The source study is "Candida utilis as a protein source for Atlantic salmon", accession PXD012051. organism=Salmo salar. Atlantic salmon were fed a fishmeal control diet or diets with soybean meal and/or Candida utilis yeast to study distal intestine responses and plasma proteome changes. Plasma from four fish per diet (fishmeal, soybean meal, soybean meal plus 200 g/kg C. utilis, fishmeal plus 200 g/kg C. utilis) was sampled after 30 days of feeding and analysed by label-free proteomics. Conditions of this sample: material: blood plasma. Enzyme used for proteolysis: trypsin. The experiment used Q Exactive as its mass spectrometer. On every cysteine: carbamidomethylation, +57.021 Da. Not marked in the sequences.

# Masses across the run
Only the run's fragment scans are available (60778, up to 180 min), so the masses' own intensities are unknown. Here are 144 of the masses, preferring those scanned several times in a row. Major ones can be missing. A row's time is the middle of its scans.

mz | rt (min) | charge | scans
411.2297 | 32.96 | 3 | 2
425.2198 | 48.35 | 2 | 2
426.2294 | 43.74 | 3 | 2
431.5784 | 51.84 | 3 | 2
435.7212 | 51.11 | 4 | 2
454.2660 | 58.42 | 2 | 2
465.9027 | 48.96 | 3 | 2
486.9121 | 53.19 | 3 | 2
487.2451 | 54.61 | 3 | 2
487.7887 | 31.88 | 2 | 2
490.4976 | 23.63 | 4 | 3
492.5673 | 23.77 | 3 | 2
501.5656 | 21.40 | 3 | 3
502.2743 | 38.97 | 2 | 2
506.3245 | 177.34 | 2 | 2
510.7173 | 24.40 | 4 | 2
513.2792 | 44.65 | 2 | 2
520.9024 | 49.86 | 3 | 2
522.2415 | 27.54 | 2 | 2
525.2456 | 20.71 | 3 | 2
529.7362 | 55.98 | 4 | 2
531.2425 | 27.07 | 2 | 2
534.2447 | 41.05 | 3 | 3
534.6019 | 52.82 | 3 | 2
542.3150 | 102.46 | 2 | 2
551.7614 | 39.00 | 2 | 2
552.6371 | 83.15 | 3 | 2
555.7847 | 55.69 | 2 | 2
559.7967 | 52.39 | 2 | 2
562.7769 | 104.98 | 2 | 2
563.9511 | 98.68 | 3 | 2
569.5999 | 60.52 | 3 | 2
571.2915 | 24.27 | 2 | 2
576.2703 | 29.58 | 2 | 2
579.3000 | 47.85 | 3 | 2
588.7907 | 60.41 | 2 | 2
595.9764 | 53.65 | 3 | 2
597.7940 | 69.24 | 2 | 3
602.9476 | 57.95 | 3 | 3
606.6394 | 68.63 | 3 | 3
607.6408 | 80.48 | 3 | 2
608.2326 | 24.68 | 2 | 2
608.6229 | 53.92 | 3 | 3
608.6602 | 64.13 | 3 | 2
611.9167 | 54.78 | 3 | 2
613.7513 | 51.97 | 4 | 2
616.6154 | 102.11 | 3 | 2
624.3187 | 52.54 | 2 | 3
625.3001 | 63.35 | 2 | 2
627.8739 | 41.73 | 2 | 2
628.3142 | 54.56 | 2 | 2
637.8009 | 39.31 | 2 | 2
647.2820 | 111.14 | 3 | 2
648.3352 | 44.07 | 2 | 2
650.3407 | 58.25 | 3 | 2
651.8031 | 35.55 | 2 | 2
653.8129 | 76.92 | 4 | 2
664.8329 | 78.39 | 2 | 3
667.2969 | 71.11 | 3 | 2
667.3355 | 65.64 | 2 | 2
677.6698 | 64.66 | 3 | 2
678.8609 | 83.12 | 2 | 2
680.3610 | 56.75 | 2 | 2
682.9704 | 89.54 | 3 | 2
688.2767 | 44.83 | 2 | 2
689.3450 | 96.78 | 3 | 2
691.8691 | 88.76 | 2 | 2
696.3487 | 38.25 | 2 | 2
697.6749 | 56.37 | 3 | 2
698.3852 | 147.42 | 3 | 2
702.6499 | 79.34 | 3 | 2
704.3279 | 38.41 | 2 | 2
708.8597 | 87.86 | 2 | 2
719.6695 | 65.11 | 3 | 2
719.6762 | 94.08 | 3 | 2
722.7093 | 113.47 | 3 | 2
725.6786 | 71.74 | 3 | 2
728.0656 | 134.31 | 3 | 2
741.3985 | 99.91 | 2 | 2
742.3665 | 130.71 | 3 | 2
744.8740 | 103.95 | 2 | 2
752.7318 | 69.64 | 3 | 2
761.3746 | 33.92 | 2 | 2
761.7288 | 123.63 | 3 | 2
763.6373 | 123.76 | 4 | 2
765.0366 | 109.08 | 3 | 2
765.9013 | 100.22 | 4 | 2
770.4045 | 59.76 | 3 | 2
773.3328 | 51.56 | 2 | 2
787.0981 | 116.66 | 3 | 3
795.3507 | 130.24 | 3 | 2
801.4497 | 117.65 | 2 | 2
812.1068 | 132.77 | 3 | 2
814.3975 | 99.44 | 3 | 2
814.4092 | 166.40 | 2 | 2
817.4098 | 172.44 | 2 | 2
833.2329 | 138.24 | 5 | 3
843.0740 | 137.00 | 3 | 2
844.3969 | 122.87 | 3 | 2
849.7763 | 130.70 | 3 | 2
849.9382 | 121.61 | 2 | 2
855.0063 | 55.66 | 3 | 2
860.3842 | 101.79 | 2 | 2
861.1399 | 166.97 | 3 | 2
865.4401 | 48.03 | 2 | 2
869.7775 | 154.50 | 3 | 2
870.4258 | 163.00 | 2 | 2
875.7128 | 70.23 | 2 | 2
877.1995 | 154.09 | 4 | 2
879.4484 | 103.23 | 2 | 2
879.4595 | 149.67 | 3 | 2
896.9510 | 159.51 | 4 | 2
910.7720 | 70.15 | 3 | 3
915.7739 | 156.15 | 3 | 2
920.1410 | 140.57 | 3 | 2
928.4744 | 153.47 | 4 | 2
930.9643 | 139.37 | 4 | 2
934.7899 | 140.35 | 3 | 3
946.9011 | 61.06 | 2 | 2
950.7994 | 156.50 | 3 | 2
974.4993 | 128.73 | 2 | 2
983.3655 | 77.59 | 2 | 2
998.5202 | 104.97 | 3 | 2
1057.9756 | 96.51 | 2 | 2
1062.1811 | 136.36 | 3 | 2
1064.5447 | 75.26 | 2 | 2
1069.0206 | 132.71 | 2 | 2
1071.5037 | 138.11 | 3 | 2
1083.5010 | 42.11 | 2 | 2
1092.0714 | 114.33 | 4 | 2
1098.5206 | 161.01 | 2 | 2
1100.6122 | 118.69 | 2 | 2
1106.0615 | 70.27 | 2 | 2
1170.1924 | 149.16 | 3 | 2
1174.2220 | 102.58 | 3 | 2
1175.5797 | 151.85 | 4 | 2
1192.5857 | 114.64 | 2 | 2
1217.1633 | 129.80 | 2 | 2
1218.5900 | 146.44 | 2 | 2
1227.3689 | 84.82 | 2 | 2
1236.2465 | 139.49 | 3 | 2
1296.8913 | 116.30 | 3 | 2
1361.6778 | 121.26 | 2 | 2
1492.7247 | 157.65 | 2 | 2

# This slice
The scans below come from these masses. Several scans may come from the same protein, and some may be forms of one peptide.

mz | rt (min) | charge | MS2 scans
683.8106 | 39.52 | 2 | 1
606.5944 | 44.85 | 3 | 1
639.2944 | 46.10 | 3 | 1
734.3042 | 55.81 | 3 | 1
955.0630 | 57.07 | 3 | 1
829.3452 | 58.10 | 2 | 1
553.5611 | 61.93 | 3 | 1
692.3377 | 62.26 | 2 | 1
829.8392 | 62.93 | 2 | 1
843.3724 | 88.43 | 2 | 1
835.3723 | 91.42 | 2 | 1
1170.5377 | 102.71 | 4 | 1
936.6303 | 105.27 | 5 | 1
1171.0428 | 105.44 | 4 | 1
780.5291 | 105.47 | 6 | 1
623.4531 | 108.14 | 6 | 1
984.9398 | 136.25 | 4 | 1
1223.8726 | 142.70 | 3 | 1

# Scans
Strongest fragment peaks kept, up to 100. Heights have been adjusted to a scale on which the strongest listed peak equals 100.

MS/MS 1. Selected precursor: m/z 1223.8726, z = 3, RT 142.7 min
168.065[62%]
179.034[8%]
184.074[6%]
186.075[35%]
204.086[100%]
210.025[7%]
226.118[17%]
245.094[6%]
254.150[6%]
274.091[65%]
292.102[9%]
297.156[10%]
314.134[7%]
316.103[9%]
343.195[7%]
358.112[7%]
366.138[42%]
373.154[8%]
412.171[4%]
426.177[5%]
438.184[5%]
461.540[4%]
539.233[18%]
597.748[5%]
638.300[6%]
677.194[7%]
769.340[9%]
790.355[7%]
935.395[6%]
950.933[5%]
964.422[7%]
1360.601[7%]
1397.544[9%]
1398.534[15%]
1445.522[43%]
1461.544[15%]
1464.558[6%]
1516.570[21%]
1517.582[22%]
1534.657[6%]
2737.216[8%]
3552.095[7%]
Match: M(ox)PQASFQEMAGMVDKIVATVAPCCSGDMVTCMK selected as M+3 (85%)
Fragment assignments: 245.094 b2 | 373.154 b3 | 426.177 b4-H2O | 438.184 y3 | 539.233 y4 | 638.300 y5 | 769.340 y6 | 935.395 b8 | 1360.601 b13-CH4SO | 1445.522 y12 | 1516.570 y13 | 1517.582 y13 iso1

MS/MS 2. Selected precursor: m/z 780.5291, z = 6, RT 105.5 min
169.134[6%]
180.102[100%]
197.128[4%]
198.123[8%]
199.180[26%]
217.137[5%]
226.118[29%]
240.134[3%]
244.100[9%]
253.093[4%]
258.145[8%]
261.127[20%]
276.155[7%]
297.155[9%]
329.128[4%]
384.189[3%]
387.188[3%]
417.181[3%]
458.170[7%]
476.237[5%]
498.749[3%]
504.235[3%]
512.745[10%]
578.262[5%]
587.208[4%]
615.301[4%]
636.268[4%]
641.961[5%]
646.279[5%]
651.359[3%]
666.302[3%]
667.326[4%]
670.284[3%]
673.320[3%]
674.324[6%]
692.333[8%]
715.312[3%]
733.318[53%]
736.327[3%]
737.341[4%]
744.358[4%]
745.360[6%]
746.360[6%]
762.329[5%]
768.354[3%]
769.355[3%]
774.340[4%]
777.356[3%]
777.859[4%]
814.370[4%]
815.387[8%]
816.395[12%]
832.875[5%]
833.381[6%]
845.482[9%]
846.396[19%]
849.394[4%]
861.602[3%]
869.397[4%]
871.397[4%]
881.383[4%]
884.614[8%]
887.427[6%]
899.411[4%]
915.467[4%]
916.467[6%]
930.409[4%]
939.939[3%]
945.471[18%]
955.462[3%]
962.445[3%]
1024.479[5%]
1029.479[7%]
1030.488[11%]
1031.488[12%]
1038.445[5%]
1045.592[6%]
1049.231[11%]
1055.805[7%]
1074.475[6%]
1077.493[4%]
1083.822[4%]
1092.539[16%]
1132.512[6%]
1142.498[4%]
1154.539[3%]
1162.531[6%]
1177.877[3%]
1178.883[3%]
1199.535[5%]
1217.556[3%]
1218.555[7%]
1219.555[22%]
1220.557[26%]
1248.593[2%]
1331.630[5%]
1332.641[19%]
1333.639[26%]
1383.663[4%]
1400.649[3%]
Match: IM(ox)PQASFDQLHMVSETVHDVLHACCKDEPGHFVLPCAEEK (90%)
Fragment assignments: 197.128 b2-CH4SO | 258.145 y2-H2O | 261.127 b2 | 276.155 y2 | 297.155 internal PQA | 329.128 internal PCA | 384.189 internal PQAS | 387.188 y3-H2O | 458.170 internal PCAE | 476.237 y4 | 615.301 y10++ | 636.268 y5 | 646.279 internal PQASFD | 651.359 internal PGHFVL | 692.333 y12++ | 715.312 y6-H2O | 733.318 y6 | 774.340 b7-NH3 | 814.370 y14++ | 846.396 y7 | 945.471 y8 | 1038.445 y17++ | 1092.539 y9 | 1132.512 b20-H2O++ | 1142.498 y19++ | 1177.877 y30+++ | 1248.593 y21++ | 1383.663 y12

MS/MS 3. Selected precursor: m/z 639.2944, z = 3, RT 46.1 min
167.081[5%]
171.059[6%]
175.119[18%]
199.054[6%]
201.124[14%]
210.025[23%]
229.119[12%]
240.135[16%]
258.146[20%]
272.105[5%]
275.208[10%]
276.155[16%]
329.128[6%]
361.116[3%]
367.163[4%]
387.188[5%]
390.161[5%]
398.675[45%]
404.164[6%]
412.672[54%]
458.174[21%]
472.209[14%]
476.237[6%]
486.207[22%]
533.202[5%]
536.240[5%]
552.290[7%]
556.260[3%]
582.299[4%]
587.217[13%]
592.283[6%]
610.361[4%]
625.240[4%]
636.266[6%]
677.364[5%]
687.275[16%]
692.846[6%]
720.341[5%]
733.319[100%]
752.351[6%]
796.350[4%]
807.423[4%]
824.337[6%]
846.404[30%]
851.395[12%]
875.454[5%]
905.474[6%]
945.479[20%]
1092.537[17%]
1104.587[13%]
Compared with scan 2, this peptide measures about 2762.27 Da lighter. Shared peaks include that scan's y2, y4, y5, y6, y7, y8 and y9.
Match: CKDEPGHFVLPCAEEK (99%)
Fragment assignments: 258.146 y2-H2O | 272.105 b2-NH3 | 276.155 y2 | 329.128 internal PCA | 361.116 internal CAE | 367.163 y6++ | 387.188 y3-H2O | 404.164 b3 | 412.672 b7++ | 458.174 internal PCAE | 476.237 y4 | 486.207 b8++ | 533.202 b4 | 587.217 internal PCAEE | 592.283 b10++ | 636.266 y5 | 687.275 b6 | 733.319 y6 | 824.337 b7 | 846.404 y7 | 945.479 y8 | 1092.537 y9

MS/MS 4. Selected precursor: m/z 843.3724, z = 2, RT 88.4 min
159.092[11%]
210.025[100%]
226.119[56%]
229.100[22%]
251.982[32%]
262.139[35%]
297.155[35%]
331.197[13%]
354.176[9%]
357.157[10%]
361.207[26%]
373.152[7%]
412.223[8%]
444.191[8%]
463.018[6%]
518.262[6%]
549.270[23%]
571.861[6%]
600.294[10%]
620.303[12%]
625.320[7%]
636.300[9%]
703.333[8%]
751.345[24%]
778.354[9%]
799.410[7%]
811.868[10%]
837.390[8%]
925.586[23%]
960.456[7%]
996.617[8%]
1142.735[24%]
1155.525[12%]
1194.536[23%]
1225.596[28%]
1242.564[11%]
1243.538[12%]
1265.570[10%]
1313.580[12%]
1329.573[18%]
Match: M(ox)PQASFQEMAGMVDK (99%)
Fragment assignments: 262.139 y2 | 297.155 internal PQA | 361.207 y3 | 373.152 b3 | 444.191 b4 | 549.270 y5 | 620.303 y6 | 751.345 y7 | 1155.525 y10 | 1242.564 y11 | 1313.580 y12

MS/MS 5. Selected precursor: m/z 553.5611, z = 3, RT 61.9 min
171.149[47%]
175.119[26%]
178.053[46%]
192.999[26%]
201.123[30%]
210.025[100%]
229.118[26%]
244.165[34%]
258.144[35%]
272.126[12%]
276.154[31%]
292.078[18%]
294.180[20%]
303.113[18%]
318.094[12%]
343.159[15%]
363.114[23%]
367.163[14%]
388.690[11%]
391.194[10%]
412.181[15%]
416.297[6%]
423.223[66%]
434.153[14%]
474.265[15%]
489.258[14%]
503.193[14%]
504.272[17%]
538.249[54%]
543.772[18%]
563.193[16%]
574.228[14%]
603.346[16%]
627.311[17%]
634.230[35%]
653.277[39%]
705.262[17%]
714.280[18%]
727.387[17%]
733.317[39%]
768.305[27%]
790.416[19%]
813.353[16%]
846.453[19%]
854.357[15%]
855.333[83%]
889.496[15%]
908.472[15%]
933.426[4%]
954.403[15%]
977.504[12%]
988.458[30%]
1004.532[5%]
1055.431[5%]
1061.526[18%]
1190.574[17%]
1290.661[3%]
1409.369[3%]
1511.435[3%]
Match: MCAAEAAVSDDN(deam)FEK (99%)
Fragment assignments: 258.144 y2-H2O | 276.154 y2 | 292.078 b2 | 303.113 internal CAA | 318.094 internal SDD | 343.159 internal AAEA | 363.114 b3 | 423.223 y3 | 434.153 b4 | 538.249 y4 | 563.193 b5 | 634.230 b6 | 653.277 y5 | 705.262 b7 | 768.305 y6 | 855.333 y7 | 954.403 y8

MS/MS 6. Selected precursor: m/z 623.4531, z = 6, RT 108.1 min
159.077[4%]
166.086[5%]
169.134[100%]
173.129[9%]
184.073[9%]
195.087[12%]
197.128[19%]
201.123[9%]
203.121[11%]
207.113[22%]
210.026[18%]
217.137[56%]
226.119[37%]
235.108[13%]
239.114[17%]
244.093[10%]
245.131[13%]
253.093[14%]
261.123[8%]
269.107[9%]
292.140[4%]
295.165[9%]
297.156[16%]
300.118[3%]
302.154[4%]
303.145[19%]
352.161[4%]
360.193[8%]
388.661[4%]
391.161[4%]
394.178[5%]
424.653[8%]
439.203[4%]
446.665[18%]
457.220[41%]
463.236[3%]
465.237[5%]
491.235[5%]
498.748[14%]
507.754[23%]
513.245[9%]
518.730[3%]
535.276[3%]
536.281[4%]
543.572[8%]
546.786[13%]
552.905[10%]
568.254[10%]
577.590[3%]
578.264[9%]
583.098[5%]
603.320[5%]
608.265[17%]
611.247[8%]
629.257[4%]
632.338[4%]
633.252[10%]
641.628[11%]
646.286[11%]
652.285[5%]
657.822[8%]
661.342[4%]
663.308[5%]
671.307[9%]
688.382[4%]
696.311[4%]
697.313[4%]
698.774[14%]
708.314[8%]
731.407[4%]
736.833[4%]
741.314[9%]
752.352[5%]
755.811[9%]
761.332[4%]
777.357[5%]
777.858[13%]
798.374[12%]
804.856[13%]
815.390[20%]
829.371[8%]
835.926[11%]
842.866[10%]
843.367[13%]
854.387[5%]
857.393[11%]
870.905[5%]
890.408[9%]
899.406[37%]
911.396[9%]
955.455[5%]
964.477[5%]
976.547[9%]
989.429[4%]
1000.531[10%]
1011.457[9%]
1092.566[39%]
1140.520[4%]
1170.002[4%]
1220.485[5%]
Match: IMPQASFDQLHMVSETVHDVLHACCKDEPGHF (90%)
Fragment assignments: 166.086 y1 | 217.137 a2 | 245.131 b2 | 292.140 internal PGH | 297.156 internal PQA | 303.145 y2 | 352.161 internal VHD | 391.161 internal FDQ | 457.220 y4 | 568.254 y5-H2O | 646.286 internal PQASFD | 842.866 y14++ | 843.367 y14++ iso1 | 890.408 b8 | 911.396 y15++ | 1011.457 y17++ | 1220.485 y10

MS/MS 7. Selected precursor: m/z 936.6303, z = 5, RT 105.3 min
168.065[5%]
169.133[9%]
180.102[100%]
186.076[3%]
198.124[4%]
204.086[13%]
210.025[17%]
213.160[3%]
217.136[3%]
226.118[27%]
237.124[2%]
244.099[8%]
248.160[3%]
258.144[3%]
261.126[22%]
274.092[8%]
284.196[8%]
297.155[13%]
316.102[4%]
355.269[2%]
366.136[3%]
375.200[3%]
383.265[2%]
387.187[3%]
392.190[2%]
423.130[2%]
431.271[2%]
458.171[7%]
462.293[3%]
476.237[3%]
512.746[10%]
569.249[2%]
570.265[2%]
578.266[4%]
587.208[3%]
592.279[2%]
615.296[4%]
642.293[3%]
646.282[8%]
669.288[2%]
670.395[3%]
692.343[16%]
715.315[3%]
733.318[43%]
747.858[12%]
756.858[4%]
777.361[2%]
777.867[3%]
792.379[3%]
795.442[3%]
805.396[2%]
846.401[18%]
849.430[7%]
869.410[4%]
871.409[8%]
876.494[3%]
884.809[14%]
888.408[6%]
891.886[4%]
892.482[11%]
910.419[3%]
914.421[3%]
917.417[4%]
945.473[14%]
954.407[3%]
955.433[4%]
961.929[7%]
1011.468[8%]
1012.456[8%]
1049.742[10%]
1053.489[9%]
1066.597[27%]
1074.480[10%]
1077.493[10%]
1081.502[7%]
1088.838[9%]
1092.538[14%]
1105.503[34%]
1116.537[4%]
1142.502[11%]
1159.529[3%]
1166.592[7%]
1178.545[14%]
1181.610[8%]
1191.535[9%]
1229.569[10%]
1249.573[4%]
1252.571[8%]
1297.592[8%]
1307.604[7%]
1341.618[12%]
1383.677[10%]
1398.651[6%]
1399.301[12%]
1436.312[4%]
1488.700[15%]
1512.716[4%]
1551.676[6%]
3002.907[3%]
Match: IM(ox)PQASFDQLHMVSETVHDVLHACCKDEPGHFVLPCAEEK selected as M+1 (75%); alternatively IM(ox)PQASFDQ(deam)LHMVSETVHDVLHACCKDEPGHFVLPCAEEK (5%); alternatively IM(ox)PQ(deam)ASFDQLHMVSETVHDVLHACCKDEPGHFVLPCAEEK (5%)
A deamidated peptide is hard to tell from a heavier isotope of the unmodified one.
Fragment assignments, taking the likeliest candidate: 258.144 y2-H2O | 261.126 b2 | 297.155 internal PQA | 387.187 y3-H2O | 458.171 internal PCAE | 476.237 y4 | 615.296 y10++ | 646.282 internal PQASFD | 692.343 y12++ | 715.315 y6-H2O | 733.318 y6 | 747.858 y13-H2O++ | 756.858 y13++ | 792.379 b14-H2O++ | 846.401 y7 | 869.410 y15-H2O++ | 945.473 y8 | 1092.538 y9 | 1142.502 y19++ | 1297.592 y22-NH3++ | 1383.677 y12 | 1512.716 y13

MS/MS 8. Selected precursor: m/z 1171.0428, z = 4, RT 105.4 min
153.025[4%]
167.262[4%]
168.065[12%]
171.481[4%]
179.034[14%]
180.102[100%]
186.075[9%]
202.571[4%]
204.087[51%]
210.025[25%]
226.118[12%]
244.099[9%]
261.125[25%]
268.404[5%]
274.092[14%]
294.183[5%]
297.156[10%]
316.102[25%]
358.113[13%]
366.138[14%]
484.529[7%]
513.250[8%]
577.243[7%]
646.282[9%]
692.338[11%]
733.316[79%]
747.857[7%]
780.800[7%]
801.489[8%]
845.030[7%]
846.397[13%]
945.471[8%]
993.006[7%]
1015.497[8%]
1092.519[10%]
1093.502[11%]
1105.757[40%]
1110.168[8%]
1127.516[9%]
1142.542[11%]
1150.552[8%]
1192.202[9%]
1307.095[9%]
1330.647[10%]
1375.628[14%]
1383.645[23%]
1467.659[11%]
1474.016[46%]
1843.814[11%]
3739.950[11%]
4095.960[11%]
Match: IM(ox)PQASFDQLHMVSETVHDVLHACCKDEPGHFVLPCAEEK selected as M+3 (55%)
Fragment assignments: 261.125 b2 | 692.338 y12++ | 733.316 y6 | 747.857 y13-H2O++ | 846.397 y7 | 945.471 y8

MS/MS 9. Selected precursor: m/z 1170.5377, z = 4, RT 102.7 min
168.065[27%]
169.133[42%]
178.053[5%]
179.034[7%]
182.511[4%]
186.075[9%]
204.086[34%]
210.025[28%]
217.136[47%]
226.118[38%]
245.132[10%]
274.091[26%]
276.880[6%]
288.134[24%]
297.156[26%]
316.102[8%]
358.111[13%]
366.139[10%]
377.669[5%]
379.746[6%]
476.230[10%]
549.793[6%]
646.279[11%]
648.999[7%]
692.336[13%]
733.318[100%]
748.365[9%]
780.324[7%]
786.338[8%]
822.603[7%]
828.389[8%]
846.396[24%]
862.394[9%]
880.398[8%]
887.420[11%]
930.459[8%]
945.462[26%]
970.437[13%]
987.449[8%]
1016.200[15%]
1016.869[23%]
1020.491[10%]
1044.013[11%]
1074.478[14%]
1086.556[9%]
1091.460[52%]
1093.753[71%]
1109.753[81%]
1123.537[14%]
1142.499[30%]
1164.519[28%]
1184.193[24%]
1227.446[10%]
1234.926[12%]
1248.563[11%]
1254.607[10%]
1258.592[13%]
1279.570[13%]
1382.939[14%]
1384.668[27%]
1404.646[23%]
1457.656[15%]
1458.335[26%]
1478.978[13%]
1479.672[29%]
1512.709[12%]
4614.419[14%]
Match: IMPQASFDQLHM(ox)VSETVHDVLHACCKDEPGHFVLPCAEEK selected as M+1 (45%)
Fragment assignments: 217.136 a2 | 245.132 b2 | 297.156 internal PQA | 476.230 y4 | 646.279 internal PQASFD | 692.336 y12++ | 733.318 y6 | 828.389 y7-H2O | 846.396 y7 | 945.462 y8 | 1142.499 y19++ | 1248.563 y21++ | 1512.709 y13

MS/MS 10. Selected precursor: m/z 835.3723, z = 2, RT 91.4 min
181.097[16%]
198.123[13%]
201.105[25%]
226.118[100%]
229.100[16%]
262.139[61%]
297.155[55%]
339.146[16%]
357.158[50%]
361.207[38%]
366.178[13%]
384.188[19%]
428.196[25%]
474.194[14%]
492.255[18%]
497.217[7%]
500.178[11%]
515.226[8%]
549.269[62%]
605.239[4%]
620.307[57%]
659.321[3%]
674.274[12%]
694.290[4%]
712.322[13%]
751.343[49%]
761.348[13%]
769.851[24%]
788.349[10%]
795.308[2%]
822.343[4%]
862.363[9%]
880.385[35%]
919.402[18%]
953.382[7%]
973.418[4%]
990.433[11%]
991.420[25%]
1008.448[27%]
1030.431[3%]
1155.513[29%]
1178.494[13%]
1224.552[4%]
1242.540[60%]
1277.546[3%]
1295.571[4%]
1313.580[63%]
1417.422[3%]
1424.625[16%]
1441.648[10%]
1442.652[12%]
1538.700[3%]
Against scan 4, this peptide measures about 16.00 Da lighter. The peaks in common include scan 4's y2, y3, y5, y6, y7, y10, y11 and y12. Moved by the same mass: that scan's b3 to 357.158, b4 to 428.196.
Match: MPQASFQEMAGMVDK (99%)
Fragment assignments: 198.123 internal PQ-CO | 201.105 a2 | 226.118 internal PQ | 229.100 b2 | 262.139 y2 | 297.155 internal PQA | 339.146 b3-H2O | 357.158 b3 | 361.207 y3 | 384.188 internal PQAS | 428.196 b4 | 497.217 b5-H2O | 515.226 b5 | 549.269 y5 | 620.307 y6 | 712.322 y13-H2O++ | 751.343 y7 | 769.851 y14++ | 880.385 y8 | 919.402 b8 | 990.433 y9-H2O | 991.420 y9-NH3 | 1008.448 y9 | 1155.513 y10 | 1178.494 b11 | 1242.540 y11 | 1295.571 y12-H2O | 1313.580 y12 | 1424.625 y13-NH3 | 1441.648 y13 | 1442.652 y13 iso1 | 1538.700 y14

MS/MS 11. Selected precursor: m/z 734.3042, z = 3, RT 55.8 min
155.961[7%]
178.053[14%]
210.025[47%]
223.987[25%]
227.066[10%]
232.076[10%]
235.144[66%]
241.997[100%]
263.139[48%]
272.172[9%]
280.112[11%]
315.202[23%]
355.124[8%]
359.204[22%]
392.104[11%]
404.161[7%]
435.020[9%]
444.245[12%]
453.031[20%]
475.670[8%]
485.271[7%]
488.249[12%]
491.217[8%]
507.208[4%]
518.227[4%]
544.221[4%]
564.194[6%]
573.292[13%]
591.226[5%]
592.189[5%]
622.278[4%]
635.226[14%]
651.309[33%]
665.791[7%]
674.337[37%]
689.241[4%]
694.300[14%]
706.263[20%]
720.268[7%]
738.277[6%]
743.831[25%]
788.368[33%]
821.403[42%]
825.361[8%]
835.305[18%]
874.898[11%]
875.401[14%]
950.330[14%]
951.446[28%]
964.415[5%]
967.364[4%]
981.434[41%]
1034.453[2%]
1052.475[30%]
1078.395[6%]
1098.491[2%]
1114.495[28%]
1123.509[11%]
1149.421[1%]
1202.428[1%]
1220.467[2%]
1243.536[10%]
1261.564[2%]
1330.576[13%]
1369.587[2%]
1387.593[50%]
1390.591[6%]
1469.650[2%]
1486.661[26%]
Match: DKCCAAEDQAACFTEEAPK (99%)
Fragment assignments: 315.202 y3 | 392.104 internal CCA | 404.161 b3 | 444.245 y4 | 475.670 b8++ | 491.217 y8++ | 507.208 internal FTEE | 518.227 y9-NH3++ | 564.194 b4 | 573.292 y5 | 635.226 b5 | 674.337 y6 | 689.241 b6-NH3 | 706.263 b6 | 821.403 y7 | 835.305 b7 | 950.330 b8 | 964.415 y8-NH3 | 981.434 y8 | 1034.453 y9-H2O | 1052.475 y9 | 1078.395 b9 | 1123.509 y10 | 1149.421 b10 | 1220.467 b11

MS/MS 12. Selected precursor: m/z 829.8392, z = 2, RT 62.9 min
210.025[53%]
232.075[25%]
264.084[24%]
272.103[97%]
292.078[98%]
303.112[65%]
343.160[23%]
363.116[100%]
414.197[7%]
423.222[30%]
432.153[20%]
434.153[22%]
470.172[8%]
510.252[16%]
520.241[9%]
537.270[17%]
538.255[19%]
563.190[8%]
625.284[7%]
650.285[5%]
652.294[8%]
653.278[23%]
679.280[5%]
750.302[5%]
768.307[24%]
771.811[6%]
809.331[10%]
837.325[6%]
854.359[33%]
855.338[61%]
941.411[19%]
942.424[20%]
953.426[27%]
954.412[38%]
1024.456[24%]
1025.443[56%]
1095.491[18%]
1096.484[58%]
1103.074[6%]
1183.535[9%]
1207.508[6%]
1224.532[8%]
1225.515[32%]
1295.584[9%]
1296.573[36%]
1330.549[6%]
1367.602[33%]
Same neutral mass as scan 5, at another charge. The peaks in common include scan 5's b4, b5, y3, y4, y5, y6, y7 and y8.
Match: MCAAEAAVSDDN(deam)FEK (95%)
Fragment assignments: 232.075 internal CA | 264.084 a2 | 292.078 b2 | 303.112 internal CAA | 343.160 internal AAEA | 363.116 b3 | 423.222 y3 | 432.153 internal CAAE | 434.153 b4 | 520.241 y4-H2O | 538.255 y4 | 563.190 b5 | 653.278 y5 | 750.302 y6-H2O | 768.307 y6 | 837.325 y7-H2O | 855.338 y7 | 954.412 y8 | 1025.443 y9 | 1096.484 y10 | 1207.508 y11-H2O | 1225.515 y11 | 1296.573 y12 | 1367.602 y13

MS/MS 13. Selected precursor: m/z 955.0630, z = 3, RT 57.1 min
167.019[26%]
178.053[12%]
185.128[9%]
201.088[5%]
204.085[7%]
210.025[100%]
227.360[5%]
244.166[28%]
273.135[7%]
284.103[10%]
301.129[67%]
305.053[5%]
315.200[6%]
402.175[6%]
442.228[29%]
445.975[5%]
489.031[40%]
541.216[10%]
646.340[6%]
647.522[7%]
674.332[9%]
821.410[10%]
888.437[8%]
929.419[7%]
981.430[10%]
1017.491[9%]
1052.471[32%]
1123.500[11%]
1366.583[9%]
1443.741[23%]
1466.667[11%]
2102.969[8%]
Match: YHTMKDKCCAAEDQAACFTEEAPK selected as M+2 (55%); alternatively YHTMKDKCCAAEDQ(deam)AACFTEEAPK selected as M+1 (35%)
A deamidated peptide is hard to tell from a heavier isotope of the unmodified one.
Fragment assignments, taking the likeliest candidate: 244.166 y2 | 273.135 a2 | 301.129 b2 | 315.200 y3 | 402.175 b3 | 674.332 y6 | 821.410 y7 | 981.430 y8 | 1052.471 y9 | 1123.500 y10 | 1366.583 b11

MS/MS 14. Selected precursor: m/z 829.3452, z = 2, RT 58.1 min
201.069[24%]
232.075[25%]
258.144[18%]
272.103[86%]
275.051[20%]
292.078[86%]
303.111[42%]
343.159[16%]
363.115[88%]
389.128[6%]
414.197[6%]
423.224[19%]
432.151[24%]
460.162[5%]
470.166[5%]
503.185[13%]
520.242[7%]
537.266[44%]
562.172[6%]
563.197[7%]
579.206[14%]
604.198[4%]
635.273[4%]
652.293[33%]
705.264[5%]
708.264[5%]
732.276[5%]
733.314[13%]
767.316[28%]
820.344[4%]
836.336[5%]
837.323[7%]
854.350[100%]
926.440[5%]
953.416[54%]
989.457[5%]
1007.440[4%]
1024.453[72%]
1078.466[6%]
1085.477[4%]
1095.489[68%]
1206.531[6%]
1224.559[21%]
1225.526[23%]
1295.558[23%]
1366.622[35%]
Compared with scan 5, this peptide measures about 0.99 Da lighter. Shared peaks include scan 5's b2, b3, b5, b7 and y3. Moved by the same mass: that scan's y4 to 537.266, y5 to 652.293, y6 to 767.316, y7 to 854.350, y8 to 953.416.
Match: MCAAEAAVSDDNFEK (99%)
Fragment assignments: 232.075 internal CA | 258.144 y2-H2O | 292.078 b2 | 303.111 internal CAA | 343.159 internal AAEA | 363.115 b3 | 423.224 y3 | 432.151 internal CAAE | 520.242 y4-NH3 | 537.266 y4 | 563.197 b5 | 635.273 y5-NH3 | 652.293 y5 | 705.264 b7 | 767.316 y6 | 820.344 prec-H2O++ | 836.336 y7-H2O | 837.323 y7-NH3 | 854.350 y7 | 953.416 y8 | 1007.440 y9-NH3 | 1024.453 y9 | 1078.466 y10-NH3 | 1095.489 y10 | 1206.531 y11-H2O | 1295.558 y12 | 1366.622 y13

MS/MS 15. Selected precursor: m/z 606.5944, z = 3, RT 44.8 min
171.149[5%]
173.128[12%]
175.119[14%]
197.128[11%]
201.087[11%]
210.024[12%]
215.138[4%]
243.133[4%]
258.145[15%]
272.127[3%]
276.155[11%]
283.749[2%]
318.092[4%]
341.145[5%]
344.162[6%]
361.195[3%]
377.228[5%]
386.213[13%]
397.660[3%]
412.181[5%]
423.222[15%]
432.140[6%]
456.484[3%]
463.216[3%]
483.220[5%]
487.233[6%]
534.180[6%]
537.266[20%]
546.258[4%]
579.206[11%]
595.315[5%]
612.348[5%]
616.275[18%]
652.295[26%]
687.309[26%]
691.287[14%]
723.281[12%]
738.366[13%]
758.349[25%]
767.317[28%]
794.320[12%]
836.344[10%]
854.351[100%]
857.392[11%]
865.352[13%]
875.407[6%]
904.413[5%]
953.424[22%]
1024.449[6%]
Against scan 14, this peptide measures about 160.09 Da heavier. Shared peaks include that scan's y3, y4, y5, y6, y7, y8 and y9. Shifted by that mass: scan 14's b5 to 723.281 (b6 here), b7 to 865.352 (b8 here).
Match: KM(diox)CAAEAAVSDDNFEK (80%)
Fragment assignments: 201.087 internal AE | 258.145 y2-H2O | 276.155 y2 | 318.092 internal SDD | 397.660 b7++ | 423.222 y3 | 537.266 y4 | 652.295 y5 | 723.281 b6 | 767.317 y6 | 794.320 b7 | 836.344 b15++ | 854.351 y7 | 865.352 b8 | 953.424 y8 | 1024.449 y9

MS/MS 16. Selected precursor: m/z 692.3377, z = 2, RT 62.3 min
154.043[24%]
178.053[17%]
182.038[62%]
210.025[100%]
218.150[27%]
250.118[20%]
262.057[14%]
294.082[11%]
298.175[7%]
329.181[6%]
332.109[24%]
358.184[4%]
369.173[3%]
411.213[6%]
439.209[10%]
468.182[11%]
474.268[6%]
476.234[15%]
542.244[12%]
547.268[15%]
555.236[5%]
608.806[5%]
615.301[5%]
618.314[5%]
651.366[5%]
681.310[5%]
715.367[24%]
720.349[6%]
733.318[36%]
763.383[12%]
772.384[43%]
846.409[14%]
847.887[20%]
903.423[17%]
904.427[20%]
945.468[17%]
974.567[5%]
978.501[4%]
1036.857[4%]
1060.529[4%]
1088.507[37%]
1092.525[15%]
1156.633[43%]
Against scan 3, this peptide measures about 532.20 Da lighter. Recurring here: scan 3's y4, y6, y7 and y8.
Match: PGHFVLPCAEEK (99%)
Fragment assignments: 411.213 a4 | 439.209 b4 | 476.234 y4 | 615.301 y10++ | 651.366 b6 | 733.318 y6 | 846.409 y7 | 945.468 y8

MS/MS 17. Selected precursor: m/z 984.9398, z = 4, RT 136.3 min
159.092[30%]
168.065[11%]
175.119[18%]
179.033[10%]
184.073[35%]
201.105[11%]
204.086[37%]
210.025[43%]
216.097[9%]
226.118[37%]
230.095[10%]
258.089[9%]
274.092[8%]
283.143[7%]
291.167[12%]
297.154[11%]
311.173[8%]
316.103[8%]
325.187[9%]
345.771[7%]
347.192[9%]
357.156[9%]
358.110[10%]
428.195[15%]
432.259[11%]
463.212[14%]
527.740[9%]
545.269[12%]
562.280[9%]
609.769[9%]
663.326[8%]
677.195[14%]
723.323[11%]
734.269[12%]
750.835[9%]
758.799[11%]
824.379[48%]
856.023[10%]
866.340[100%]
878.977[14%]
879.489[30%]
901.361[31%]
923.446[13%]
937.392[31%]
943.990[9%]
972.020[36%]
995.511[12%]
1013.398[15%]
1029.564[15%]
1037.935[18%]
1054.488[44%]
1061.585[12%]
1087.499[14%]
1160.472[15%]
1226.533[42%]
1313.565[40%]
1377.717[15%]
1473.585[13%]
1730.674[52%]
Match: MPQASFQEMAGMVDKIVATVAPCCSGDMVTCMKER selected as M+1 (85%)
Fragment assignments: 175.119 y1 | 201.105 a2 | 297.154 internal PQA | 357.156 b3 | 428.195 b4 | 432.259 y3 | 527.740 y8++ | 723.323 y5 | 824.379 y6 | 901.361 y15++ | 923.446 y7 | 1054.488 y8 | 1160.472 b11-H2O | 1226.533 y10 | 1313.565 y11 | 1473.585 y12 | 1730.674 y14

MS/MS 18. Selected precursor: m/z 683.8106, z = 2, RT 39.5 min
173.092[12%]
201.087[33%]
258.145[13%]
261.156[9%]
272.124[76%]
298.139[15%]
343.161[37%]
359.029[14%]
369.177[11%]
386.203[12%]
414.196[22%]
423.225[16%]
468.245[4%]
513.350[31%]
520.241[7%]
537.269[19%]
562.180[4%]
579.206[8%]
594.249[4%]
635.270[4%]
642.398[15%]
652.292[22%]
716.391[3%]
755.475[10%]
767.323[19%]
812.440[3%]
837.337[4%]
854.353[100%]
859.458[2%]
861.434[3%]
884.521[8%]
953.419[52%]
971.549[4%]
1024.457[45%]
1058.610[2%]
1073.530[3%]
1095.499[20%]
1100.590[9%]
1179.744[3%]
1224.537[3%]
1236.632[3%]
Relative to scan 14, the neutral mass is about 291.07 Da lighter. Shared peaks include that scan's y3, y4, y5, y6, y7, y8, y9 and y10. Shifted by that mass: that scan's b5 to 272.124 (b3 here), b7 to 414.196 (b5 here).
Match: AAEAAVSDDNFEK (99%)
Fragment assignments: 173.092 internal AE-CO | 201.087 internal AE | 258.145 y2-H2O | 272.124 b3 | 343.161 b4 | 386.203 a5 | 414.196 b5 | 423.225 y3 | 520.241 y4-NH3 | 537.269 y4 | 635.270 y5-NH3 | 652.292 y5 | 767.323 y6 | 837.337 y7-NH3 | 854.353 y7 | 953.419 y8 | 1024.457 y9 | 1095.499 y10 | 1224.537 y11

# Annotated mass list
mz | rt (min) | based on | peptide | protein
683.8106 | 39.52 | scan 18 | AAEAAVSDDNFEK | alb2
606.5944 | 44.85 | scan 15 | KM(diox)CAAEAAVSDDNFEK (uncertain) | alb2, if the peptide is right
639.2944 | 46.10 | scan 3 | CKDEPGHFVLPCAEEK | alb2
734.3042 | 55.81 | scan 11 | DKCCAAEDQAACFTEEAPK | alb2
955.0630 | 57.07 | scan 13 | YHTMKDKCCAAEDQAACFTEEAPK selected as M+2 (uncertain) | alb2
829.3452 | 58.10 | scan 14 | MCAAEAAVSDDNFEK | alb2
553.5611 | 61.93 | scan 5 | MCAAEAAVSDDN(deam)FEK | alb2
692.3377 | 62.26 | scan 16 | PGHFVLPCAEEK | alb2
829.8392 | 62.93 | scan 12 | MCAAEAAVSDDN(deam)FEK | alb2
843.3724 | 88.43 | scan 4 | M(ox)PQASFQEMAGMVDK | alb2
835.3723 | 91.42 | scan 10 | MPQASFQEMAGMVDK | alb2
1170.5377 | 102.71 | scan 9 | IMPQASFDQLHM(ox)VSETVHDVLHACCKDEPGHFVLPCAEEK selected as M+1 (only a guess) | alb2, if the peptide is right
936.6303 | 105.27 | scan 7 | IM(ox)PQASFDQLHMVSETVHDVLHACCKDEPGHFVLPCAEEK selected as M+1 (uncertain) | alb2
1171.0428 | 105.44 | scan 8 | IM(ox)PQASFDQLHMVSETVHDVLHACCKDEPGHFVLPCAEEK selected as M+3 (uncertain) | alb2, if the peptide is right
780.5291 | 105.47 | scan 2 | IM(ox)PQASFDQLHMVSETVHDVLHACCKDEPGHFVLPCAEEK | alb2
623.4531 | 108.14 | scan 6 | IMPQASFDQLHMVSETVHDVLHACCKDEPGHF | alb2
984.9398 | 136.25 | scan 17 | MPQASFQEMAGMVDKIVATVAPCCSGDMVTCMKER selected as M+1 | alb2
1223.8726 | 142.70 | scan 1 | M(ox)PQASFQEMAGMVDKIVATVAPCCSGDMVTCMK selected as M+3 | alb2

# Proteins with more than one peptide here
- Scans 1, 2, 3, 4, 5, 6, 7, 10, 11, 12, 13, 14, 16, 17 and 18: 11 peptides of Albumin 2 (alb2, Q03156). These scans cover residues 241-275, 413-427, 436-475 and 574-597 of its 608 residues. Scans 8, 9 and 15 may belong here too.